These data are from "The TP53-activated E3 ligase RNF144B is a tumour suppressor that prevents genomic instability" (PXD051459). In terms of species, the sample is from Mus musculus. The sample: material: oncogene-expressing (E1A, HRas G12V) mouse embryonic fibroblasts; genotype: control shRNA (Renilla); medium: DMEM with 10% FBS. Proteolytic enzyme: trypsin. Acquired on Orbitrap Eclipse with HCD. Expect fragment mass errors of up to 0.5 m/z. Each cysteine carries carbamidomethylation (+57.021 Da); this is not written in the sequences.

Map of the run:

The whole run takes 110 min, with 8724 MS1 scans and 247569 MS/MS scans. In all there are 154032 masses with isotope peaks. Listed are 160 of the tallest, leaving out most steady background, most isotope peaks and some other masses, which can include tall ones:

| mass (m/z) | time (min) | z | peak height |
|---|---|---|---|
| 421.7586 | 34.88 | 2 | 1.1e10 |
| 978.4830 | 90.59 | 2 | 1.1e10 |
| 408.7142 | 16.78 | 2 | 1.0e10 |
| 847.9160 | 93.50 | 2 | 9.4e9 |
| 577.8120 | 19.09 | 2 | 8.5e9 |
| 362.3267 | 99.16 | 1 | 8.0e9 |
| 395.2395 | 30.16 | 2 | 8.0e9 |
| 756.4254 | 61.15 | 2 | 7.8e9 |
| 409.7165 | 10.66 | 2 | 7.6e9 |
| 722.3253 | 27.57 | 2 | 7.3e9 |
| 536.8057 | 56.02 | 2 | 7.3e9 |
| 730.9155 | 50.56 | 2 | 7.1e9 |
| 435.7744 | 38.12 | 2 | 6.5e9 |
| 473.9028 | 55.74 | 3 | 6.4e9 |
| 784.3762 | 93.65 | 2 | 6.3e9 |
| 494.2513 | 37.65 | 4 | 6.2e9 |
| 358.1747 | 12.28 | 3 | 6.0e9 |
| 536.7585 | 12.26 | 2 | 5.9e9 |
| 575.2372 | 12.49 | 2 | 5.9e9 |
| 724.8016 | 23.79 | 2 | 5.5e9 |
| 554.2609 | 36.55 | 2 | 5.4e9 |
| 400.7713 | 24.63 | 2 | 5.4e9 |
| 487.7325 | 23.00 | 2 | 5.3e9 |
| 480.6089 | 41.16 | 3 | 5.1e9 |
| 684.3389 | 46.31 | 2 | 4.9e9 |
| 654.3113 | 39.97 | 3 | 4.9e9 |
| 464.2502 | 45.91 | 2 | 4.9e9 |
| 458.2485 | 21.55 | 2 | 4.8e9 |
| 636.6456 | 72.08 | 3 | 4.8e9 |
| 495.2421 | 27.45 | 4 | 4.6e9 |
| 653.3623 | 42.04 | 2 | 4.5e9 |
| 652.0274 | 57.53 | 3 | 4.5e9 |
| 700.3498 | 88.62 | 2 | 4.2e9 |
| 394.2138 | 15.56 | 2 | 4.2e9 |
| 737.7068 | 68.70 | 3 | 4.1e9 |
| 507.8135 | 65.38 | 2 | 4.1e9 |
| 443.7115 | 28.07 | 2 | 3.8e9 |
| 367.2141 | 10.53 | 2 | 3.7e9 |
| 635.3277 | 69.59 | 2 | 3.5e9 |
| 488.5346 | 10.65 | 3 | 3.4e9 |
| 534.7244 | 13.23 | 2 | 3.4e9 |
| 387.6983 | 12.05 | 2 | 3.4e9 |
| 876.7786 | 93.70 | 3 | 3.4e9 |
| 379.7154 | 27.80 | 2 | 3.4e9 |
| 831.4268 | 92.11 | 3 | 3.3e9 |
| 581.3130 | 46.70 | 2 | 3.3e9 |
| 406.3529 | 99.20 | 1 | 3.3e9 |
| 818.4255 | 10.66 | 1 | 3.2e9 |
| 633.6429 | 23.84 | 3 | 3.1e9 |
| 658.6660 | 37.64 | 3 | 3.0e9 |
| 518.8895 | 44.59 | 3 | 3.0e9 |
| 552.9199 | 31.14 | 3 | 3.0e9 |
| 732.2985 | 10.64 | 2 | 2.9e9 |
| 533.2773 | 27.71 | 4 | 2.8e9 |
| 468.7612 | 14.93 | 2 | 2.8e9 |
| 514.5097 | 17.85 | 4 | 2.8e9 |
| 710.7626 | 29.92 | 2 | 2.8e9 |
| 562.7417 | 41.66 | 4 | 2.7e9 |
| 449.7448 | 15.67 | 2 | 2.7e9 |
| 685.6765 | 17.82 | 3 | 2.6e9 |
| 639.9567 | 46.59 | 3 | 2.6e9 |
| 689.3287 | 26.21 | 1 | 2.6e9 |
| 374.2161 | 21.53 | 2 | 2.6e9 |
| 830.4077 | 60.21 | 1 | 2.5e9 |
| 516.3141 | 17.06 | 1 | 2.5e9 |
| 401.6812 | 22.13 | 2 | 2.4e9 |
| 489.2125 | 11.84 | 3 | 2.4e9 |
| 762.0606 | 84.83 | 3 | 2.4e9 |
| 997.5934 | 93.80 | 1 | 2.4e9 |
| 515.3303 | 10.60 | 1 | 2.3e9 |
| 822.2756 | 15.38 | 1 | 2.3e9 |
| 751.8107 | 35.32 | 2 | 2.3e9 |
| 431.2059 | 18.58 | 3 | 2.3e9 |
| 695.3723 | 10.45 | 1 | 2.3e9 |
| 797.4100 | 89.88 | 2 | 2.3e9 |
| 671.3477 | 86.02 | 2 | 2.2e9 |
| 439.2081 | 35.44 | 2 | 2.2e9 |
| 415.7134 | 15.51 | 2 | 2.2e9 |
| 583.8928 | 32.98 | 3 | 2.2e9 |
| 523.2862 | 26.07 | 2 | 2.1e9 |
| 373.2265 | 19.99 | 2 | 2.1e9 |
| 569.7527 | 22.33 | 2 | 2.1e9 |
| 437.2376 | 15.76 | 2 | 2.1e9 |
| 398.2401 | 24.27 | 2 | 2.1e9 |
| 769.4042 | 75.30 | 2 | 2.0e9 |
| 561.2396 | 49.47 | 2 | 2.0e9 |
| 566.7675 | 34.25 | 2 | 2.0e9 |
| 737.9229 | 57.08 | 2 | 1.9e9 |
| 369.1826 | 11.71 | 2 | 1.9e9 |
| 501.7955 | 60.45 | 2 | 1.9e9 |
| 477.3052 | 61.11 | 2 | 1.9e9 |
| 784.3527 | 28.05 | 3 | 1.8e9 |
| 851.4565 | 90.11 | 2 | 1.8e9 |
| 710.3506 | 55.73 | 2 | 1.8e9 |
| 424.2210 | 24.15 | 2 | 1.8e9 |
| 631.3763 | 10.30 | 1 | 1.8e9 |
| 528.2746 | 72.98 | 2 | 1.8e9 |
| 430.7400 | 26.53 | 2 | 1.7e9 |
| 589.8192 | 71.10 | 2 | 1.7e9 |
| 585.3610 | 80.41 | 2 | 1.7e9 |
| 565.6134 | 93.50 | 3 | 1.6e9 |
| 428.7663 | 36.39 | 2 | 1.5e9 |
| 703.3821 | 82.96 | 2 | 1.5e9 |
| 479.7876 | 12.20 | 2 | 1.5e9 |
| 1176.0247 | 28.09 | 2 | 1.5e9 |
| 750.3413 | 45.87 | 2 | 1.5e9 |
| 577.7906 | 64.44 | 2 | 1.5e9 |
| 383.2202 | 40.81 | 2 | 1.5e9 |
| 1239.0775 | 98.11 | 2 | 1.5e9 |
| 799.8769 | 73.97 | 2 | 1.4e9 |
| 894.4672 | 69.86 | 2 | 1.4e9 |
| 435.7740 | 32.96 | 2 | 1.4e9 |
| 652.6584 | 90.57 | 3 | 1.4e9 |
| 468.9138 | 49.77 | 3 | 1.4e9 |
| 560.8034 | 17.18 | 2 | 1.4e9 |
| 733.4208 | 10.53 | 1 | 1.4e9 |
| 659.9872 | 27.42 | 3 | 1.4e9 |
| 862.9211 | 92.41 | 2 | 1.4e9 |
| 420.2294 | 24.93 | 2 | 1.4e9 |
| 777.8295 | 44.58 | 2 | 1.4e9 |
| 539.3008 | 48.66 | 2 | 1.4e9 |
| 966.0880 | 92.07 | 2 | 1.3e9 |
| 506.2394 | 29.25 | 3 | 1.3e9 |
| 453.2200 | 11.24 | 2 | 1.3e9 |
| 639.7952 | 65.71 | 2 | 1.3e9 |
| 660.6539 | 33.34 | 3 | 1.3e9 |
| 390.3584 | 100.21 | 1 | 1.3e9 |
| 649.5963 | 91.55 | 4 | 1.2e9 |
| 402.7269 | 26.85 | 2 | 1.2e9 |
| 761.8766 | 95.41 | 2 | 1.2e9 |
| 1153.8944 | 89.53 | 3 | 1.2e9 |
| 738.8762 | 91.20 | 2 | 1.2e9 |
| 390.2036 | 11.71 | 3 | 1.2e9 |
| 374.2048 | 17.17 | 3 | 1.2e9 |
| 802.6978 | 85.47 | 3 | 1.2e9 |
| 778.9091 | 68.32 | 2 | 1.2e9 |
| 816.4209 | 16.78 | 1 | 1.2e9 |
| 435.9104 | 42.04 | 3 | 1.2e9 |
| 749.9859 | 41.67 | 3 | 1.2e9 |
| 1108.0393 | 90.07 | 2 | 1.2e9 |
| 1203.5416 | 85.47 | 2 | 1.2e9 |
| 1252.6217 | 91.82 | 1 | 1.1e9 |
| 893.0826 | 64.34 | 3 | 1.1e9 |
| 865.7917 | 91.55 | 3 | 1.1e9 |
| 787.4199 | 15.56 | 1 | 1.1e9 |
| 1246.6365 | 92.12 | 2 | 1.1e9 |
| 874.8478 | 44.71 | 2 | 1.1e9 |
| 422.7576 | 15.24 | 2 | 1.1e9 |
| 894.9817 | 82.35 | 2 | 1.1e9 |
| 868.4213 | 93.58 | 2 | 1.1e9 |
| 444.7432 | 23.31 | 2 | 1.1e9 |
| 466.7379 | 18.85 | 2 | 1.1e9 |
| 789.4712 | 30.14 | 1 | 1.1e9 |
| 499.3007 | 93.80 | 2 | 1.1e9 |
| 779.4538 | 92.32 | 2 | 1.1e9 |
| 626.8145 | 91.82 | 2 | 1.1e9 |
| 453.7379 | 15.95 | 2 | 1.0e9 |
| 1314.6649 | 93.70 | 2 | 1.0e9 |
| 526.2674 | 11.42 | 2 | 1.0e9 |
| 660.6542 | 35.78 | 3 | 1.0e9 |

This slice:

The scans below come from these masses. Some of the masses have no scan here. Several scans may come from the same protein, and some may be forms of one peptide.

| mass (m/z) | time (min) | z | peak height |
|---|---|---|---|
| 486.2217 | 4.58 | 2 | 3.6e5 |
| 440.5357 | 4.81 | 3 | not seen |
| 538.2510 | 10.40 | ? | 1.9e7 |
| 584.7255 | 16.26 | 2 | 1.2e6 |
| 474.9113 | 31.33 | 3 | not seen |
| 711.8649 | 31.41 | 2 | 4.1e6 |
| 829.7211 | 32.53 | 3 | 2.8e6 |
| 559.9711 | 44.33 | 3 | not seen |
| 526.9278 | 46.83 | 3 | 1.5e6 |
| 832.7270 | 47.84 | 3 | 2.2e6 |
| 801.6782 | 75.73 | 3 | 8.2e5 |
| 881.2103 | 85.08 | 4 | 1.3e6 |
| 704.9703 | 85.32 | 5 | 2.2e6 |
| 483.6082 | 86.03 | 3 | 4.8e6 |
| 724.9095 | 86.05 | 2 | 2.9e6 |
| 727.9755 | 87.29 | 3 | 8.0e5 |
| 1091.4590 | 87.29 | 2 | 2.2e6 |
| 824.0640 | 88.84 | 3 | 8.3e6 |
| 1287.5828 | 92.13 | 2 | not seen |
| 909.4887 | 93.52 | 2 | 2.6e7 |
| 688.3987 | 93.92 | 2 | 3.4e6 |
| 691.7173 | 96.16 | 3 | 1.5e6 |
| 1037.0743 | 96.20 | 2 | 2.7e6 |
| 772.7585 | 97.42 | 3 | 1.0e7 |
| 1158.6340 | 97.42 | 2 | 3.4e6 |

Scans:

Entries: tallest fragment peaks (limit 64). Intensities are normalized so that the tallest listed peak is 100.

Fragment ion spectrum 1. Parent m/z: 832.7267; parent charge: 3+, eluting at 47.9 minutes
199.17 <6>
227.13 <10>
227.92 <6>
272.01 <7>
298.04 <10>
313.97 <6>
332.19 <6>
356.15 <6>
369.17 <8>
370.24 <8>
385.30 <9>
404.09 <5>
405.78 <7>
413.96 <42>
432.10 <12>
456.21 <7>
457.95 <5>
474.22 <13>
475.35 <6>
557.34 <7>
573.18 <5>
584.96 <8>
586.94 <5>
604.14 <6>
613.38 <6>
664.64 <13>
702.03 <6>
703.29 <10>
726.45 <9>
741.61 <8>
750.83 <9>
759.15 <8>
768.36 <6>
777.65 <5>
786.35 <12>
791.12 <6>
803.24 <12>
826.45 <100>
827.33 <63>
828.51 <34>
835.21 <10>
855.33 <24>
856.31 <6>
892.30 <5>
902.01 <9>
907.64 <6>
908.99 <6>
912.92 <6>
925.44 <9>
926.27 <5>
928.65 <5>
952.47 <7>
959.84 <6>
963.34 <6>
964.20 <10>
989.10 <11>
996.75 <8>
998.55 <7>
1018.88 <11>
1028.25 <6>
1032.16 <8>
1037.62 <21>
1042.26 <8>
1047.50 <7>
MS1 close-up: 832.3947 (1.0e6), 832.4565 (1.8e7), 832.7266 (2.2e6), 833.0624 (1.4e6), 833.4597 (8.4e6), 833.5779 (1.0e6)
Fragment ions: y2 +PR at 272.01, y3 +I at 385.30, y5 +AT at 557.34, y8 +PGD at 826.45, y8(2+) at 413.96, y9 +V at 925.44, b3 +DSE at 332.19, b5 +AA at 474.22, b7 +ER at 759.15, b10 +GPE at 1042.26, b17(2+) at 835.21, b3-H2O at 313.97, b5-H2O at 456.21, y8 13C at 827.33, y9 13C at 926.27
Top hit: DSEAAERGPEGSSPEAVPGDATIPR selected as M+1
Estimated probability: 99%

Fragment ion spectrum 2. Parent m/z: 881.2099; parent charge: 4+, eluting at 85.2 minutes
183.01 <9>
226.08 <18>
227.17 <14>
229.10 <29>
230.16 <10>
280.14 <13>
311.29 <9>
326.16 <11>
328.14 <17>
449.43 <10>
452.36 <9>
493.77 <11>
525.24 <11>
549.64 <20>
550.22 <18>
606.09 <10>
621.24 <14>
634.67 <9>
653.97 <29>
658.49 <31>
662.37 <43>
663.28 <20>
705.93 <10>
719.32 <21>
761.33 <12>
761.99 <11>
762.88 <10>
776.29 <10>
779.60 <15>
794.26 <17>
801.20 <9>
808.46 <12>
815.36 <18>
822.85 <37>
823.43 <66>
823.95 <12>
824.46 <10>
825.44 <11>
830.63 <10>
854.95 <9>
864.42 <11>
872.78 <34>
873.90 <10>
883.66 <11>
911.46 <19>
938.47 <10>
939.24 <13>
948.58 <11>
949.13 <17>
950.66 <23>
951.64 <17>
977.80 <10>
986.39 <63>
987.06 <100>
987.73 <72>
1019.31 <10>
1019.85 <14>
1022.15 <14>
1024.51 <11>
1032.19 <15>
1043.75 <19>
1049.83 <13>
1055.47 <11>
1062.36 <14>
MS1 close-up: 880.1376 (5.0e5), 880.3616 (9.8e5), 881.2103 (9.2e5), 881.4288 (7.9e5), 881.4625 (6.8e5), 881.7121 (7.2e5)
Fragment ions: y7 at 794.26, y9 +GV at 950.66, y16(2+) at 822.85, y17(2+) +V at 872.78, y19(2+) +PM at 986.39, y19(3+) at 658.49, b2 +MP at 229.10, b12(2+) at 662.37, b17(2+) at 939.24, b18(2+) +P at 987.73, y23(3+) or y7-H2O at 776.29, y9 13C at 951.64
Top hit: MPYLSHQQLPAGILPMVPEVAQAVGVSQGHHTK selected as M+1
Estimated probability: 75%
Other possibilities: MPYLSHQQLPAGILPMVPEVAQ(deam)AVGVSQGHHTK (10%); another sequence or form (15%)

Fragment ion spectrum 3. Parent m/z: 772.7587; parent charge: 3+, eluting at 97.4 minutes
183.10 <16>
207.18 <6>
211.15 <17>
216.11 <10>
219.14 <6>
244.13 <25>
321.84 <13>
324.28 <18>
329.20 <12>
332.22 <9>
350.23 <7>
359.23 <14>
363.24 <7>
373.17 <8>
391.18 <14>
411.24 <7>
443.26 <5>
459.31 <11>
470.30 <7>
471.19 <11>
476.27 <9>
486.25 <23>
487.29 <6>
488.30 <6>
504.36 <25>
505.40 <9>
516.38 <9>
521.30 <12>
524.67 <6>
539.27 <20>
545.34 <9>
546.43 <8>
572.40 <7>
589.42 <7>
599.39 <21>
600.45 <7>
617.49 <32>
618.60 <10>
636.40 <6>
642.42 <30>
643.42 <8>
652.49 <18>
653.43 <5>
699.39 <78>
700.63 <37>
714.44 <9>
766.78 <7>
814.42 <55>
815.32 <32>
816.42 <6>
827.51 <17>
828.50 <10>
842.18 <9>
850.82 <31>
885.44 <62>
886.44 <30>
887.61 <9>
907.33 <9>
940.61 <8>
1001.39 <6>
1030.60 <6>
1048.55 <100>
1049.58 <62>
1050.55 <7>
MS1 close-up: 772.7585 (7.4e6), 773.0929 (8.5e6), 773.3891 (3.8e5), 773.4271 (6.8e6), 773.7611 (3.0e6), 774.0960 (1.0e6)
Fragment ions: y3 +ALR at 359.23, y4 +E at 488.30, y5 +G at 545.34, y6 +P at 642.42, y6(2+) at 321.84, y7 +G at 699.39, y7(2+) at 350.23, y8 +D at 814.42, y9 +A at 885.44, y9(2+) at 443.26, y10 +Y at 1048.55, y10(2+) at 524.67, y16(2+) at 850.82, y17(2+) +L at 907.33, b3 +TAA at 244.13, b4 +F at 391.18, b5 +L at 504.36, b6 +L at 617.49, b7 +P at 714.44, b8 +I at 827.51, b9 +L at 940.61, y4-H2O at 470.30, y10-H2O at 1030.60, y11-H2O(2+) at 572.40, y12-H2O(2+) at 636.40, b4-H2O at 373.17, b5-H2O at 486.25, b6-H2O at 599.39, a3 at 216.11, a4 at 363.24, a5 at 476.27, a6 at 589.42, precursor-H2O(3+) at 766.78, b5-H2O 13C at 487.29, b5 13C at 505.40, b6-H2O 13C at 600.45, b6 13C at 618.60, y6 13C at 643.42, y8 13C at 815.32, b8 13C at 828.50, y9 13C at 886.44, y10 13C at 1049.58
Top hit: TAAFLLPILSQIYADGPGEALR
Estimated probability: 99%

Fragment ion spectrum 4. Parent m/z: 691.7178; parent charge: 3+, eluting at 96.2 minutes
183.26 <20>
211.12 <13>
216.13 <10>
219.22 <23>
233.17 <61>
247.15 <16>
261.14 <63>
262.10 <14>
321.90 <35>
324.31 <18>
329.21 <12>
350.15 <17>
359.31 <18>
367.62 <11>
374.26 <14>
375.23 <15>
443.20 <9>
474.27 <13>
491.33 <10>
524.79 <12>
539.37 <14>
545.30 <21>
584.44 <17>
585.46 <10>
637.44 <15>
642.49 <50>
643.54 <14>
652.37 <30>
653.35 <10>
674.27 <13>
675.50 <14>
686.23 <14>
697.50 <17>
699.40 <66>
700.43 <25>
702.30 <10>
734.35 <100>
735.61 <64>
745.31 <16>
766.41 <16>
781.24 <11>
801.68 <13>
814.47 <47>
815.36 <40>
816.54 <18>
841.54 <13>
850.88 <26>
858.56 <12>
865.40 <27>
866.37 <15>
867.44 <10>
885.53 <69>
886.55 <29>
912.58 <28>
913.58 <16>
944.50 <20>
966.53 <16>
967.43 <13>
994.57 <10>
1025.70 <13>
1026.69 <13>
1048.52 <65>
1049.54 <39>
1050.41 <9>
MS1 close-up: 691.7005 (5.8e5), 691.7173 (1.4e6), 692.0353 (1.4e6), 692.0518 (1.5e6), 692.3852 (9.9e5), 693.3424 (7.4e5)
Against scan 3, the neutral mass is about 243.12 Da lighter. The peaks in common include that scan's y6, y6(2+), y7, y8, y9, y9(2+), y10 and y10(2+). Shifted by that mass: scan 3's b5 to 261.14 (b2 here), b6 to 374.26 (b3 here), b8 to 584.44 (b5 here), b9 to 697.50 (b6 here).
Fragment ions: y3 +ALR at 359.31, y5 +GE at 545.30, y6 +P at 642.49, y6(2+) at 321.90, y7 +G at 699.40, y8 +D at 814.47, y9 +A at 885.53, y9(2+) at 443.20, y10 +Y at 1048.52, y10(2+) at 524.79, y14(2+) at 745.31, b2 +FL at 261.14, b3 +L at 374.26, b5 +PI at 584.44, b6 +L at 697.50, b8 +SQ at 912.58, b9 +I at 1025.70, a2 at 233.17, y6 13C at 643.54, y7 13C at 700.43, y9 13C at 886.55, b8 13C at 913.58, y10 13C at 1049.54
Top hit: FLLPILSQIYADGPGEALR
Estimated probability: 99%

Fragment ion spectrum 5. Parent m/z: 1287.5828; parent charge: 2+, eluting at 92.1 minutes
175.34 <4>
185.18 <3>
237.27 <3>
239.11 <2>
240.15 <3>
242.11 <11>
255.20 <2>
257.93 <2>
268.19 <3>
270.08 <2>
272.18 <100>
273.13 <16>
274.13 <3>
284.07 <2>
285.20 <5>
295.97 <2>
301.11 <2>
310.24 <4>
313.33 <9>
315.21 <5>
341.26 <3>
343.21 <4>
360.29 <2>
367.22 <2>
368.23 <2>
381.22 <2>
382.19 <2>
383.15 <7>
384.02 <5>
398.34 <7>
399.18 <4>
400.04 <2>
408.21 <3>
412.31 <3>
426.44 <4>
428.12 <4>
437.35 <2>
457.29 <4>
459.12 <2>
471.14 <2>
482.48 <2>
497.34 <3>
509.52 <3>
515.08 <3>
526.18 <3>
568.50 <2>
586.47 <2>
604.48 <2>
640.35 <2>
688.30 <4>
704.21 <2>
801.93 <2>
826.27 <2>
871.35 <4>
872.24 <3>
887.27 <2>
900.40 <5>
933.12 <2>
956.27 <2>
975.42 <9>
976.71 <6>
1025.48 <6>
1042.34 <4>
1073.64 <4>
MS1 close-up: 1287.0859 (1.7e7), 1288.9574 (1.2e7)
Fragment ions: y3 +APR at 343.21, y5 +AG at 471.14, b2 +AL at 185.18, y4-H2O at 382.19, y4-NH3 at 383.15, a4 at 381.22, y2 or b3 at 272.18
Top hit: ALSHAELFGDESEEEDSSLGAGAPR
Estimated probability: 55%
Other possibilities: DWDPSSTEGGSSPLICPDSSARPR (10%); another sequence or form (35%)

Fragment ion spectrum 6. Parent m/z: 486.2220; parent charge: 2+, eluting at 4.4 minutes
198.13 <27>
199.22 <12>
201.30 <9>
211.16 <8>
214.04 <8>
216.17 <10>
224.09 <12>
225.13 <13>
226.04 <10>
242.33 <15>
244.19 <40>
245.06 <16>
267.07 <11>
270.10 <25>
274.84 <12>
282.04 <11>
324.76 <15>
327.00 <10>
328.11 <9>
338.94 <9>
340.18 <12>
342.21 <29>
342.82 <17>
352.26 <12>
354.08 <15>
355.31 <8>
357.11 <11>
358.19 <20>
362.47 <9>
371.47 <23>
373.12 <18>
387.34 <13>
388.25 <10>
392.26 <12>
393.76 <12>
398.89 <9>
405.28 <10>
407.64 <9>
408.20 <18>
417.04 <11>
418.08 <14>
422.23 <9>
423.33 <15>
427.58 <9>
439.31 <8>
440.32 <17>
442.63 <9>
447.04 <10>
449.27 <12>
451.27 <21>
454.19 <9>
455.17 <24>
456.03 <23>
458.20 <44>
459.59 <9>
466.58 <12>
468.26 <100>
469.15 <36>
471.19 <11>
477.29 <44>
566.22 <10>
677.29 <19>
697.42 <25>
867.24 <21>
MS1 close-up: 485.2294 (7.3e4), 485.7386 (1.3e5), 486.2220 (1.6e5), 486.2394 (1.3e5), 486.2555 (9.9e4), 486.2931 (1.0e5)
Fragment ions: y2 +PK at 244.19, y3 +N at 358.19, y4 +P at 455.17, y6 +NQ at 697.42, y3-H2O at 340.18, precursor-H2O(2+) at 477.29
Top hit: NCNQPNPK
Estimated probability: 90%

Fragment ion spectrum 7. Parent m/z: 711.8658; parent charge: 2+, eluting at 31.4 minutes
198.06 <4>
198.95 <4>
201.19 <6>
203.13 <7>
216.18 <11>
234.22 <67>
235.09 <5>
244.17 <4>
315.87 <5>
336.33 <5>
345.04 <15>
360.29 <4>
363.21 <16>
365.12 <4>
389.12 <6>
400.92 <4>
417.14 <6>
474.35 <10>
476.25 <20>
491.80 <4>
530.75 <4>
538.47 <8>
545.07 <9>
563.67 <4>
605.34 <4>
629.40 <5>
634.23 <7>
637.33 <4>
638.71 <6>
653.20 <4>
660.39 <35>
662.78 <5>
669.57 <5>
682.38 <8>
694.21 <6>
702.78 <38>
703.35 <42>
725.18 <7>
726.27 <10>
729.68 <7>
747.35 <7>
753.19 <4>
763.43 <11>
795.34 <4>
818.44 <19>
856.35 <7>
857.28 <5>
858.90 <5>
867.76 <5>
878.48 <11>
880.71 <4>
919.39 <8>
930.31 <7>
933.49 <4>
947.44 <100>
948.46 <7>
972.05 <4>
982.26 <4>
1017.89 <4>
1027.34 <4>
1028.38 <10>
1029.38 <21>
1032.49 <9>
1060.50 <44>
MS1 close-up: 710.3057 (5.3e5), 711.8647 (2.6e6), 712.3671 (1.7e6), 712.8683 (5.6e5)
Fragment ions: y2 +SK at 234.22, y3 +E at 363.21, y4 +L at 476.25, y5 +E at 605.34, y7 +SA at 763.43, y8 +D at 878.48, b5 at 660.39, b6 +S at 747.35, b7 +A at 818.44, b8 +E at 947.44, b8(2+) at 474.35, b9 +L at 1060.50, y2-H2O at 216.18, a8 at 919.39, a9 at 1032.49, precursor-H2O(2+) at 703.35, b8 13C at 948.46
Top hit: RIFQDSAELESK
Estimated probability: 99%

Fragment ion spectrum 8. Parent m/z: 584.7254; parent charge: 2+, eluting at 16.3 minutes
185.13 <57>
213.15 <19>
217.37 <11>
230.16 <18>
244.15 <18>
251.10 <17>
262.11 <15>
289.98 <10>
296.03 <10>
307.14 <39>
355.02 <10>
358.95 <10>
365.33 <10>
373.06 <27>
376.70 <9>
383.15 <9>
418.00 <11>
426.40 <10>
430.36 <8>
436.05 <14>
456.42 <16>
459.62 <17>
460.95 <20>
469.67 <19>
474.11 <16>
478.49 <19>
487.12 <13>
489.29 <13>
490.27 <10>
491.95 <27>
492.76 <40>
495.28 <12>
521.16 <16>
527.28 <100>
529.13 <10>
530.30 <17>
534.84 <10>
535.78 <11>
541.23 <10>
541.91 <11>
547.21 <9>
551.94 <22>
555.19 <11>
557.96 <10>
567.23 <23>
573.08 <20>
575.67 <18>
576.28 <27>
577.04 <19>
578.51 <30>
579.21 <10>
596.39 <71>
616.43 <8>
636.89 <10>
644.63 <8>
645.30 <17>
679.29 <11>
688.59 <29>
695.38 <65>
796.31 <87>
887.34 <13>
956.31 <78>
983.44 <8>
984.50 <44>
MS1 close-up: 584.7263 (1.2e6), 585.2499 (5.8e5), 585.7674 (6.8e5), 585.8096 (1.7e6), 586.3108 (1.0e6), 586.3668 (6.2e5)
Fragment ions: y2 +CK at 307.14, y3 +E at 436.05, y4 +C at 596.39, y5 +V at 695.38, y6 +T at 796.31, y7 +C at 956.31, y8(2+) +P at 527.28, b2 +DP at 213.15, b3 +C at 373.06, b4 +T at 474.11, b5 +V at 573.08, y4-NH3 at 579.21, b3-H2O at 355.02, b5-H2O at 555.19, a2 at 185.13, precursor-H2O(2+) at 575.67
Top hit: DPCTVCECK
Estimated probability: 99%

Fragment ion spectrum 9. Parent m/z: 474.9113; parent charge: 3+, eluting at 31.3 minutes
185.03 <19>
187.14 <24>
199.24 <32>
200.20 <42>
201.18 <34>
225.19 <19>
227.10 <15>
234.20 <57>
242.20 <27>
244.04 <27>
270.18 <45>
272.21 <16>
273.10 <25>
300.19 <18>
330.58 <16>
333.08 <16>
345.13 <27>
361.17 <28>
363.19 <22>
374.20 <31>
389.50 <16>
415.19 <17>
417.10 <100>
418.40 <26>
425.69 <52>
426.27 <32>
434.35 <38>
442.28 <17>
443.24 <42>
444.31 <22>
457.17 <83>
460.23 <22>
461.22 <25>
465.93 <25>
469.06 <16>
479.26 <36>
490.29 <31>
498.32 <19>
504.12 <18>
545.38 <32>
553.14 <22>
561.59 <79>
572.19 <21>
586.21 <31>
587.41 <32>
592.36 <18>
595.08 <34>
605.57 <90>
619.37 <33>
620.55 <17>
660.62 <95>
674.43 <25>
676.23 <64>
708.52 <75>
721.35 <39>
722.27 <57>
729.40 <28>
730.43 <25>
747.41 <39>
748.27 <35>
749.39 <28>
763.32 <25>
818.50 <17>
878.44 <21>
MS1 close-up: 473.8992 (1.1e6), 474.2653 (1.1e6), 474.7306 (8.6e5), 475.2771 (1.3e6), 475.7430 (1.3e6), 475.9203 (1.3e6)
The same neutral mass as scan 7, in a different charge state and at about the same time. The peaks in common include scan 7's b6, b7, y2, y3, y5, y7 and y8.
Fragment ions: y2 +SK at 234.20, y3 +E at 363.19, y5 +EL at 605.57, y6 +A at 676.23, y7 +S at 763.32, y8 +D at 878.44, y9(2+) +Q at 504.12, b2 +RI at 270.18, b3 +F at 417.10, b4 +Q at 545.38, b4(2+) at 273.10, b6 +DS at 747.41, b6(2+) at 374.20, b7 +A at 818.50, y3-H2O at 345.13, b6-H2O at 729.40, a2 at 242.20, precursor-H2O(3+) at 469.06
Top hit: RIFQDSAELESK
Estimated probability: 99%

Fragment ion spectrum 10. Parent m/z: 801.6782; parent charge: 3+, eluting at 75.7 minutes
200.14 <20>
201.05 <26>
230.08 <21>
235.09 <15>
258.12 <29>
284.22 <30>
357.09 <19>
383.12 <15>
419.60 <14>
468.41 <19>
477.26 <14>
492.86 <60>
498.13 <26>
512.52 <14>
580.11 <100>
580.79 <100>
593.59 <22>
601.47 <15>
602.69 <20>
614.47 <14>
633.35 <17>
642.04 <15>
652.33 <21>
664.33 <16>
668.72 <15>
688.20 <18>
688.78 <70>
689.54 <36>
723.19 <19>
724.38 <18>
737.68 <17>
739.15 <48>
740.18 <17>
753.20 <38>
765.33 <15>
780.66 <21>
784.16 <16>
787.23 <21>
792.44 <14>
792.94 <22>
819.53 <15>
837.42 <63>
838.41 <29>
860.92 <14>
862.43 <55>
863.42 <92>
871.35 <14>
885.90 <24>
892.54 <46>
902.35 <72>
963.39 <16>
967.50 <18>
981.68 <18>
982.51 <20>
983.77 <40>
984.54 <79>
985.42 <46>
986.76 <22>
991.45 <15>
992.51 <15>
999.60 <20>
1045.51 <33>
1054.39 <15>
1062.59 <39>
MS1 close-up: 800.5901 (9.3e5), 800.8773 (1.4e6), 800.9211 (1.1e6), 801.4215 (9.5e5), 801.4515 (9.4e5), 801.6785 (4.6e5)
Fragment ions: y5 at 652.33, y6 +S at 739.15, y7 +Y at 902.35, y8 +C at 1062.59, y9(2+) +P at 580.11, y12(2+) +FME at 784.16, b2 +HP at 235.09, b4 +EI at 477.26, b6 +FV at 723.19, b7 +N at 837.42, b8 +F at 984.54, b8(2+) at 492.86, b8-NH3 at 967.50, y6 13C at 740.18, b7 13C at 838.41, b8 13C at 985.42
Top hit: HPEIFVNFMEPCYSSCTER
Estimated probability: 99%

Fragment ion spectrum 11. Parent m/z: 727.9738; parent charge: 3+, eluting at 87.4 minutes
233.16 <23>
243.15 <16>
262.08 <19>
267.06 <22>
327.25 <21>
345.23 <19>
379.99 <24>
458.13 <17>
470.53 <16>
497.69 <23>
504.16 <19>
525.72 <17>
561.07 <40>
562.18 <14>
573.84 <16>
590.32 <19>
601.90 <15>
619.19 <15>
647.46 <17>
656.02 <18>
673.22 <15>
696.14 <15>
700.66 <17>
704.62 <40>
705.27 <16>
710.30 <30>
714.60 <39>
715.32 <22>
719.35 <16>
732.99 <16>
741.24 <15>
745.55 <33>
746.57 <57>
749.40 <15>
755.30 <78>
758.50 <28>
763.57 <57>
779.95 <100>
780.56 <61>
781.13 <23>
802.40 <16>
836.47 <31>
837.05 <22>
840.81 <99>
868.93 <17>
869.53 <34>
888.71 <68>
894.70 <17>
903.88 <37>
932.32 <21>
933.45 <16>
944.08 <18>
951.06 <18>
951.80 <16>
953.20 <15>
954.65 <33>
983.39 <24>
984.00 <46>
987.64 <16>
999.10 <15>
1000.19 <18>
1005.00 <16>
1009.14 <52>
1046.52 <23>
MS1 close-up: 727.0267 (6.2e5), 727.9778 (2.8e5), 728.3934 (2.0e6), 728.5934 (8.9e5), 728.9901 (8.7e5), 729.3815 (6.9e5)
Fragment ions: y4 at 561.07, y6 +MA at 763.57, y11(2+) at 700.66, b4 at 345.23, b5 +L at 458.13, b13(2+) at 710.30, y4 13C at 562.18
Top hit: DASALLDPMECTDMAEEQR
Estimated probability: 90%

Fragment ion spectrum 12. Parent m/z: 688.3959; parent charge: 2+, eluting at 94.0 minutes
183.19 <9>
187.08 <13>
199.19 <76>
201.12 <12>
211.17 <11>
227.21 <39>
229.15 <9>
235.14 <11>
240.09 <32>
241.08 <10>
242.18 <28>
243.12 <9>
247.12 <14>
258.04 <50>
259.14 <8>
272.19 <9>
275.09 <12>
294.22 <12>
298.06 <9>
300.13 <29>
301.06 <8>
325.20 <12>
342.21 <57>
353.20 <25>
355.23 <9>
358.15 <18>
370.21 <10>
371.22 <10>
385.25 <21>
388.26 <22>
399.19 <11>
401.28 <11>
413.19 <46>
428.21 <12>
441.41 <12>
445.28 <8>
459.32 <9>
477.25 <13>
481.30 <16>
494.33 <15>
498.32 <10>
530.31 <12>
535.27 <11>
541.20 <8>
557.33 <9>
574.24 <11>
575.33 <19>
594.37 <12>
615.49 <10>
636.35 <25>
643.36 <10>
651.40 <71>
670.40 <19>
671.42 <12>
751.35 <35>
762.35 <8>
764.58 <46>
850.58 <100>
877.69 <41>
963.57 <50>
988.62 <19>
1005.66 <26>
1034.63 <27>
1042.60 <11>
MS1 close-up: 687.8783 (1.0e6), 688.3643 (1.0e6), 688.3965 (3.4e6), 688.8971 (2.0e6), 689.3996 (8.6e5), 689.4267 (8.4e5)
Fragment ions: y2 +QK at 275.09, y3 +L at 388.26, y4 +F at 535.27, y5 +T at 636.35, y6 +D at 751.35, y7 +V at 850.58, y8 +I at 963.57, y9 +A at 1034.63, y10(2+) +D at 575.33, b2 +LL at 227.21, b3 +D at 342.21, b4 +A at 413.19, b9 at 988.62, y3-H2O at 370.21, y3-NH3 at 371.22, a2 at 199.19, a4 at 385.25, a5 at 498.32
Top hit: LLDAIVDTFLQK
Estimated probability: 99%

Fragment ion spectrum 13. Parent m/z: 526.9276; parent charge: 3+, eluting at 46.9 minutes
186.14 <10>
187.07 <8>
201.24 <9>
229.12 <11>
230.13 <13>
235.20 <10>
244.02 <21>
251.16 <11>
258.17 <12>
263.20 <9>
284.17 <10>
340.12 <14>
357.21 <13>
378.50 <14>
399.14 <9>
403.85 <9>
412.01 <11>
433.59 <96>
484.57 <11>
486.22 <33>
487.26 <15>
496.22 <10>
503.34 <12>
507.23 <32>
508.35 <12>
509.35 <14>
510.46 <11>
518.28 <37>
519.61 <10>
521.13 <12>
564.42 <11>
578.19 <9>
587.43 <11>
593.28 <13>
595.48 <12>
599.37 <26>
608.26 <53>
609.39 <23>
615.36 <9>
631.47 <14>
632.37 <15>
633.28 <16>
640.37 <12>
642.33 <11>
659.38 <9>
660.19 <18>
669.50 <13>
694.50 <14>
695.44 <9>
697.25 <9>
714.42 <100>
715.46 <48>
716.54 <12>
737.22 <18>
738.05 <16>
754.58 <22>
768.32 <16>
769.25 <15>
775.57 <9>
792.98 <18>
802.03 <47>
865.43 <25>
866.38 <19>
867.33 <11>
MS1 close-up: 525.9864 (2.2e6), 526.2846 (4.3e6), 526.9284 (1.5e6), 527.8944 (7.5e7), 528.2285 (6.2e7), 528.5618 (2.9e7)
Fragment ions: y4 at 507.23, y5 +T at 608.26, y6 +C at 768.32, y7 +P at 865.43, y7(2+) at 433.59, b2 +RS at 244.02, b3 +L at 357.21, b5 +EL at 599.37, b6 +D at 714.42, b3-NH3 at 340.12, b4 or b8(2+) at 486.22, y4 13C at 508.35, y5 13C at 609.39, b6 13C at 715.46
Top hit: RSLELDPCTGFQR
Estimated probability: 99%

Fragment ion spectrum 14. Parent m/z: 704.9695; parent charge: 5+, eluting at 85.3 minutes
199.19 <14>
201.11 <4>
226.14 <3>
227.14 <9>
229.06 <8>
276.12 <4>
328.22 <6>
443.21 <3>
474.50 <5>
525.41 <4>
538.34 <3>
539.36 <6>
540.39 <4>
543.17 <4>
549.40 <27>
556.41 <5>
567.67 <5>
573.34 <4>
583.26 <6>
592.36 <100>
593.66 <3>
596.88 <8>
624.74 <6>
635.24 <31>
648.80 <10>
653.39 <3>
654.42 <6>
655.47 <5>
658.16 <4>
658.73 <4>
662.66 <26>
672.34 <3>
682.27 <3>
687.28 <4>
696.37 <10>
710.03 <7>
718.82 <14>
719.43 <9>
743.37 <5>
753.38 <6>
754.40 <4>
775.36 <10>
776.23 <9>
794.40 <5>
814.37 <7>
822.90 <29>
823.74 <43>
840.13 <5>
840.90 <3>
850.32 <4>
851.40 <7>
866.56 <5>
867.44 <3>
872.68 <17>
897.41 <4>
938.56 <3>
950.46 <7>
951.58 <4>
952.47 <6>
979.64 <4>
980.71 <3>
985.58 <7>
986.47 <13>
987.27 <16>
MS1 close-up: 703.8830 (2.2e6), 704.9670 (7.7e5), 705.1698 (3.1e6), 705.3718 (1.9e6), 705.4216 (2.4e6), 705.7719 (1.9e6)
Fragment ions: y7 at 794.40, y9 +GV at 950.46, y16(2+) at 822.90, y17(2+) +V at 872.68, y19(2+) +PM at 986.47, b2 +MP at 229.06, b5 +YLS at 592.36, b8 +HQQ at 985.58, b12(2+) at 662.66, b13(2+) +I at 718.82, b14(2+) +L at 775.36, a2 at 201.11, y9 13C at 951.58
Top hit: MPYLSHQQLPAGILPMVPEVAQAVGVSQGHHTK
Estimated probability: 99%

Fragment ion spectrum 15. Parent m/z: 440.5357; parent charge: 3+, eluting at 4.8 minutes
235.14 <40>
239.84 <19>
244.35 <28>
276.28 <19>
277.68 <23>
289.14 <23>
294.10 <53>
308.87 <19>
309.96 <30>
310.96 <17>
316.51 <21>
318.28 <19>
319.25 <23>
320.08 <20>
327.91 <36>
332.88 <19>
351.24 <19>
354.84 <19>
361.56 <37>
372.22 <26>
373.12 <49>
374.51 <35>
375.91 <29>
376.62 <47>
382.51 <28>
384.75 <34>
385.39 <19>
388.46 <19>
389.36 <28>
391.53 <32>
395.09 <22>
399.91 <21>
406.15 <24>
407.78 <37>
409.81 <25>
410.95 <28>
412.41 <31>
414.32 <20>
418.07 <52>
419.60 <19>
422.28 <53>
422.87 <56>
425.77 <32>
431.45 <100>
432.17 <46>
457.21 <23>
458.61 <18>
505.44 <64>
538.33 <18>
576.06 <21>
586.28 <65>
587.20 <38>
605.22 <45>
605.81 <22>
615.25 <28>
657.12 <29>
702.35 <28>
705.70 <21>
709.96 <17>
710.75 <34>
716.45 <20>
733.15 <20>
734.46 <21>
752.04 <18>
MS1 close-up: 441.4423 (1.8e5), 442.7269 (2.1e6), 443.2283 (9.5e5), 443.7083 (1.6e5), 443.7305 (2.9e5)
Fragment ions: y3 +GGR at 289.14, y4 +E at 418.07, y6 +AS at 576.06, b4 at 327.91, b7 +GTE at 615.25, b8(2+) +E at 373.12
Top hit: GRGGGTEEASEGGR
Estimated probability: 99%

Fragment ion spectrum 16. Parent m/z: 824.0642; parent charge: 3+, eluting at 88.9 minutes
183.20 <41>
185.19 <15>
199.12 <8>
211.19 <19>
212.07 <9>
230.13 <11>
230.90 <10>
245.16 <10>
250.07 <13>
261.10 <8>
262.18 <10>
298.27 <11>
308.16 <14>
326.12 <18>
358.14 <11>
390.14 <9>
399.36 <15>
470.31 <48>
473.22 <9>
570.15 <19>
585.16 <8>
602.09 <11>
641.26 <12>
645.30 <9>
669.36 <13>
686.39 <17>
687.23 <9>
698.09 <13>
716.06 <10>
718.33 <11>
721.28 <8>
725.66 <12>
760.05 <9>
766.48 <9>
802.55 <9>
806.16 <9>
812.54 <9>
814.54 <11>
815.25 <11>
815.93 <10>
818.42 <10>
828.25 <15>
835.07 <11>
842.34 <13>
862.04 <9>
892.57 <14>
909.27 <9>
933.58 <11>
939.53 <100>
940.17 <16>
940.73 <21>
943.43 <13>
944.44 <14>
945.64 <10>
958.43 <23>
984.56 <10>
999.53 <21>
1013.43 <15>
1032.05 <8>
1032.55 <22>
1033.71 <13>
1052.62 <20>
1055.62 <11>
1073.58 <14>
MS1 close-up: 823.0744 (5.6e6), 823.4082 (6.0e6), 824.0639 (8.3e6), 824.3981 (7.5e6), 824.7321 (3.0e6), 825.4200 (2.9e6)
Fragment ions: y2 +SR at 262.18, y3 +H at 399.36, y5 +SV at 585.16, y6 +T at 686.39, y8 +GV at 842.34, y9 +P at 939.53, y9(2+) at 470.31, y10 +L at 1052.62, y12(2+) +NN(deam) at 641.26, y13(2+) +L at 698.09, y15(2+) +EM at 828.25, y16(2+) +E at 892.57, y18(2+) +DV at 999.53, b4 at 473.22, b13(2+) at 766.48, b17(2+) at 943.43, y2-NH3 at 245.16, b3-H2O at 326.12, b6-H2O or y6-NH3 at 669.36, precursor-H2O(3+) at 818.42
Top hit: ETIEDVEEMLNN(deam)LPGVTSVHSR
Estimated probability: 60%
Other possibilities: ETIEDVEEMLN(deam)NLPGVTSVHSR (40%)

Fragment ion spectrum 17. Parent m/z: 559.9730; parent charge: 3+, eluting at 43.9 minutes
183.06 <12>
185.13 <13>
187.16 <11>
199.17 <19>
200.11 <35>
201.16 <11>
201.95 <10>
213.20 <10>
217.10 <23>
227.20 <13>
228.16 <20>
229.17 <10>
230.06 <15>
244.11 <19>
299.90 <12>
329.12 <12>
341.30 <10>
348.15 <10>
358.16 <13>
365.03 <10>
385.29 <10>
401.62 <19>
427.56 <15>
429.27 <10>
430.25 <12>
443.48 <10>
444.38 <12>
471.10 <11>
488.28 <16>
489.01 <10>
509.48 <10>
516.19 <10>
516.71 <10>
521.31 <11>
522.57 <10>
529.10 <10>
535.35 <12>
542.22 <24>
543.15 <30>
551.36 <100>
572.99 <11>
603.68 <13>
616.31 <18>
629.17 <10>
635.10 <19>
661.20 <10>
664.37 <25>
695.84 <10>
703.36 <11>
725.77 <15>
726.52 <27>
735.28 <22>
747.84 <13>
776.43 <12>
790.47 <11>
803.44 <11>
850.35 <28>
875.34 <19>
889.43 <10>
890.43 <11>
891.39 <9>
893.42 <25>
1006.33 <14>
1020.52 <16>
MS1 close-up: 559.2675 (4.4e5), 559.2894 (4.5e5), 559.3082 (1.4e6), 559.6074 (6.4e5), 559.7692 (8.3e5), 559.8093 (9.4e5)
Fragment ions: y6 at 616.31, y7 +S at 703.36, b2 +NL at 228.16, b3 +L at 341.30, b7 at 790.47, b14(2+) at 695.84, b11-H2O(2+) at 551.36, a2 at 200.11, y4 or b9(2+) at 488.28
Top hit: NLLNHPTANSGASILR
Estimated probability: 99%

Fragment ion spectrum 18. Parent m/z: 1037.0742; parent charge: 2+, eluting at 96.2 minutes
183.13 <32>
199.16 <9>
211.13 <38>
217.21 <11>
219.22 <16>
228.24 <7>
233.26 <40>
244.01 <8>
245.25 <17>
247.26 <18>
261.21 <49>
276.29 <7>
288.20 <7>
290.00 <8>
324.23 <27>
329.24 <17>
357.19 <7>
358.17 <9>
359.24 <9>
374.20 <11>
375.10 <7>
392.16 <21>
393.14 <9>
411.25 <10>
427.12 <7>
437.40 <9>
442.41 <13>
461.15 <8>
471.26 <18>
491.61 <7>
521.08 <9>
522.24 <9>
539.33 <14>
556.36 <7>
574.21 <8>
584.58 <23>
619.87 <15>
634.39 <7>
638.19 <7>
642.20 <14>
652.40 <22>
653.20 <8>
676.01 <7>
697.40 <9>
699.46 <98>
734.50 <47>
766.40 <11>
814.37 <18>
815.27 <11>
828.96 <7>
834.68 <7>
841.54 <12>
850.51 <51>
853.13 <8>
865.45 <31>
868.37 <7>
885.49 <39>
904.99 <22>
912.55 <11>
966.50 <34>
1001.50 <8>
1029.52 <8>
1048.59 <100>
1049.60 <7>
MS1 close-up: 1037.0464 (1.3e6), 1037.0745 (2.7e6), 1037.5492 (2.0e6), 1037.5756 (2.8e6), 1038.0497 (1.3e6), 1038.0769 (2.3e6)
Same neutral mass as scan 4, at another charge and at about the same time. Recurring here: that scan's b6, b8, y3, y6, y7, y8, y9 and y10.
Fragment ions: y2 +LR at 288.20, y3 +A at 359.24, y6 +PGE at 642.20, y7 +G at 699.46, y8 +D at 814.37, y9 +A at 885.49, y10 +Y at 1048.59, y16(2+) at 850.51, b2 +FL at 261.21, b3 +L at 374.20, b4 +P at 471.26, b5 +I at 584.58, b6 +L at 697.40, b8 +SQ at 912.55, y9-NH3 at 868.37, b7-H2O at 766.40, a2 at 233.26, a5 at 556.36, y8 13C at 815.27, y10 13C at 1049.60
Top hit: FLLPILSQIYADGPGEALR
Estimated probability: 99%

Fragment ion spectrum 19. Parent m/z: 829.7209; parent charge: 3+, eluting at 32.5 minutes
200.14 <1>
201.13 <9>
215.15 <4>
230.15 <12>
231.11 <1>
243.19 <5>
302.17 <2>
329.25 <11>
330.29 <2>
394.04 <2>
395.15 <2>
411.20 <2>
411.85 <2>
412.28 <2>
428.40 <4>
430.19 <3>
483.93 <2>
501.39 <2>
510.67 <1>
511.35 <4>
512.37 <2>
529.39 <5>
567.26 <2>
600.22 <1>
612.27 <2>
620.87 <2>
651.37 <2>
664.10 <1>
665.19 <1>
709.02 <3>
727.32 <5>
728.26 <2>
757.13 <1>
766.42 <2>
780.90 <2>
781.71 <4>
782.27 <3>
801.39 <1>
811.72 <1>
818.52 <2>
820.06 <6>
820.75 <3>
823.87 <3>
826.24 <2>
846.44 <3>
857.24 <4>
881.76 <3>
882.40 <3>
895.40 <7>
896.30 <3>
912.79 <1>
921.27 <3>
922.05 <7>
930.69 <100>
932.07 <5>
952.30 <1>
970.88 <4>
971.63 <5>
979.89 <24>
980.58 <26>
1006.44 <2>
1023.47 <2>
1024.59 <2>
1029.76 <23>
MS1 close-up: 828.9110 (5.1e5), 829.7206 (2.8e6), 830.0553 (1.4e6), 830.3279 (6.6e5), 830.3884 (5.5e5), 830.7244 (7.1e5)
Fragment ions: y9(2+) at 567.26, y14(2+) at 846.44, y16(2+) +PA at 930.69, y17(2+) +V at 979.89, y18(2+) +V at 1029.76, b2 +TV at 201.13, b3 +T at 302.17, b4 +Q at 430.19, b5 +V at 529.39, b4-H2O at 412.28, b5-H2O at 511.35, precursor-H2O(3+) at 823.87
Top hit: TVTQVVPAEGQEN(deam)GQREEEEEK
Estimated probability: 85%
Other possibilities: another sequence or form (15%)

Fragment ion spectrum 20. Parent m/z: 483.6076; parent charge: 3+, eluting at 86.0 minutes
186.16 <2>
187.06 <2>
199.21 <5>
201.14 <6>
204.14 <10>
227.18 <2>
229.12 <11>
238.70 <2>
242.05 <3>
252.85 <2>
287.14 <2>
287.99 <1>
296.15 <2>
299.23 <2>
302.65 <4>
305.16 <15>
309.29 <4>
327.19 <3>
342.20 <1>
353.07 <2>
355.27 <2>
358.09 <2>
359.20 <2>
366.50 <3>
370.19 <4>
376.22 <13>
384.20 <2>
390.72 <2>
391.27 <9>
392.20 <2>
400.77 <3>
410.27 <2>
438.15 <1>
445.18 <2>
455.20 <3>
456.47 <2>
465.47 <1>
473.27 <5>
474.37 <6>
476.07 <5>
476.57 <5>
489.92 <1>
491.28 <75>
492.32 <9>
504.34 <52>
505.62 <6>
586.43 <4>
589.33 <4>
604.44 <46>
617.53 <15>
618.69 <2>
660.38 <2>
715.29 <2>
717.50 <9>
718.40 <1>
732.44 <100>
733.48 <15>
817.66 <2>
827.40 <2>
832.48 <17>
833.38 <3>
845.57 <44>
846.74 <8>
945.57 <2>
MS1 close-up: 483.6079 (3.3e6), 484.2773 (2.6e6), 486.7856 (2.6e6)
Fragment ions: y2 +GK at 204.14, y3 +T at 305.16, y4 +A at 376.22, y5 +N(deam) at 491.28, y6 +L at 604.44, y6(2+) at 302.65, y7 +L at 717.50, y8 +D at 832.48, y9 +L at 945.57, b3 +RSF at 391.27, b4 +L at 504.34, b5 +L at 617.53, b5(2+) at 309.29, b6 +D at 732.44, b7 +L at 845.57, y3-H2O at 287.14, b3 13C at 392.20, y5 13C at 492.32, b5 13C at 618.69, y7 13C at 718.40, b6 13C at 733.48, y8 13C at 833.38, b7 13C at 846.74
Top hit: RSFLLDLLN(deam)ATGK
Estimated probability: 99%

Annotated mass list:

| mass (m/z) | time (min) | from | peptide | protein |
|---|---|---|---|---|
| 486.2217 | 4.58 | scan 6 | NCNQPNPK | Ddx31 |
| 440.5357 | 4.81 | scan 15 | GRGGGTEEASEGGR | Txlng |
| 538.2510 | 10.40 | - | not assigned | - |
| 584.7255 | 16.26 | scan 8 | DPCTVCECK | Pxdn |
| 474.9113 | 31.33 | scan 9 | RIFQDSAELESK | Rrm2 |
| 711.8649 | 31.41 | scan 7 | RIFQDSAELESK | Rrm2 |
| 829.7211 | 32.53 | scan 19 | TVTQVVPAEGQEN(deam)GQREEEEEK | Acin1 |
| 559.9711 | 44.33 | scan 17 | NLLNHPTANSGASILR | Fpgs |
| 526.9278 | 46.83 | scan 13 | RSLELDPCTGFQR | Parn |
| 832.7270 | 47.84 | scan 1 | DSEAAERGPEGSSPEAVPGDATIPR selected as M+1 | Pmf1 |
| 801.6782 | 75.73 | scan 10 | HPEIFVNFMEPCYSSCTER | Nup214 |
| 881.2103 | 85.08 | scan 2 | MPYLSHQQLPAGILPMVPEVAQAVGVSQGHHTK selected as M+1 (modification uncertain) | Stau1 |
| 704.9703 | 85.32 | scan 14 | MPYLSHQQLPAGILPMVPEVAQAVGVSQGHHTK | Stau1 |
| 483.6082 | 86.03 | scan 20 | RSFLLDLLN(deam)ATGK | Ddx3x (or a close relative) |
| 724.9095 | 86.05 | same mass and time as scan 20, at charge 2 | RSFLLDLLN(deam)ATGK | Ddx3x (or a close relative) |
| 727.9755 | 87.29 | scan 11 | DASALLDPMECTDMAEEQR | Mcmbp |
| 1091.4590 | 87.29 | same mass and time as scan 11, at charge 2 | DASALLDPMECTDMAEEQR | Mcmbp |
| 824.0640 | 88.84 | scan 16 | ETIEDVEEMLNN(deam)LPGVTSVHSR (site uncertain) | Psmd13 |
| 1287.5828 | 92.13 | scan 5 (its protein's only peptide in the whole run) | ALSHAELFGDESEEEDSSLGAGAPR (uncertain) | Rexo1, if the peptide is right (rests on one peptide) |
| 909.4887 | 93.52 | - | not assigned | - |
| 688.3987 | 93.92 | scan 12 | LLDAIVDTFLQK | Pmf1 |
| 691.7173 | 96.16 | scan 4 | FLLPILSQIYADGPGEALR | Ddx3x |
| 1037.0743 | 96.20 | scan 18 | FLLPILSQIYADGPGEALR | Ddx3x |
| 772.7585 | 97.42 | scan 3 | TAAFLLPILSQIYADGPGEALR | Ddx3x |
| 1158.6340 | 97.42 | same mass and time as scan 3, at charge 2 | TAAFLLPILSQIYADGPGEALR | Ddx3x |

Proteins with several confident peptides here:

- Scans 1 and 12: 2 peptides of Polyamine-modulated factor 1 (Pmf1, Q9CPV5). These scans cover residues 7-31 and 34-45 of its 202 residues.
- Scans 3, 4, 18 and 20: 3 peptides of ATP-dependent RNA helicase DDX3X (Ddx3x, Q62167). These scans cover residues 231-252 and 428-440 of its 662 residues. 1 of the peptides could also come from a close relative.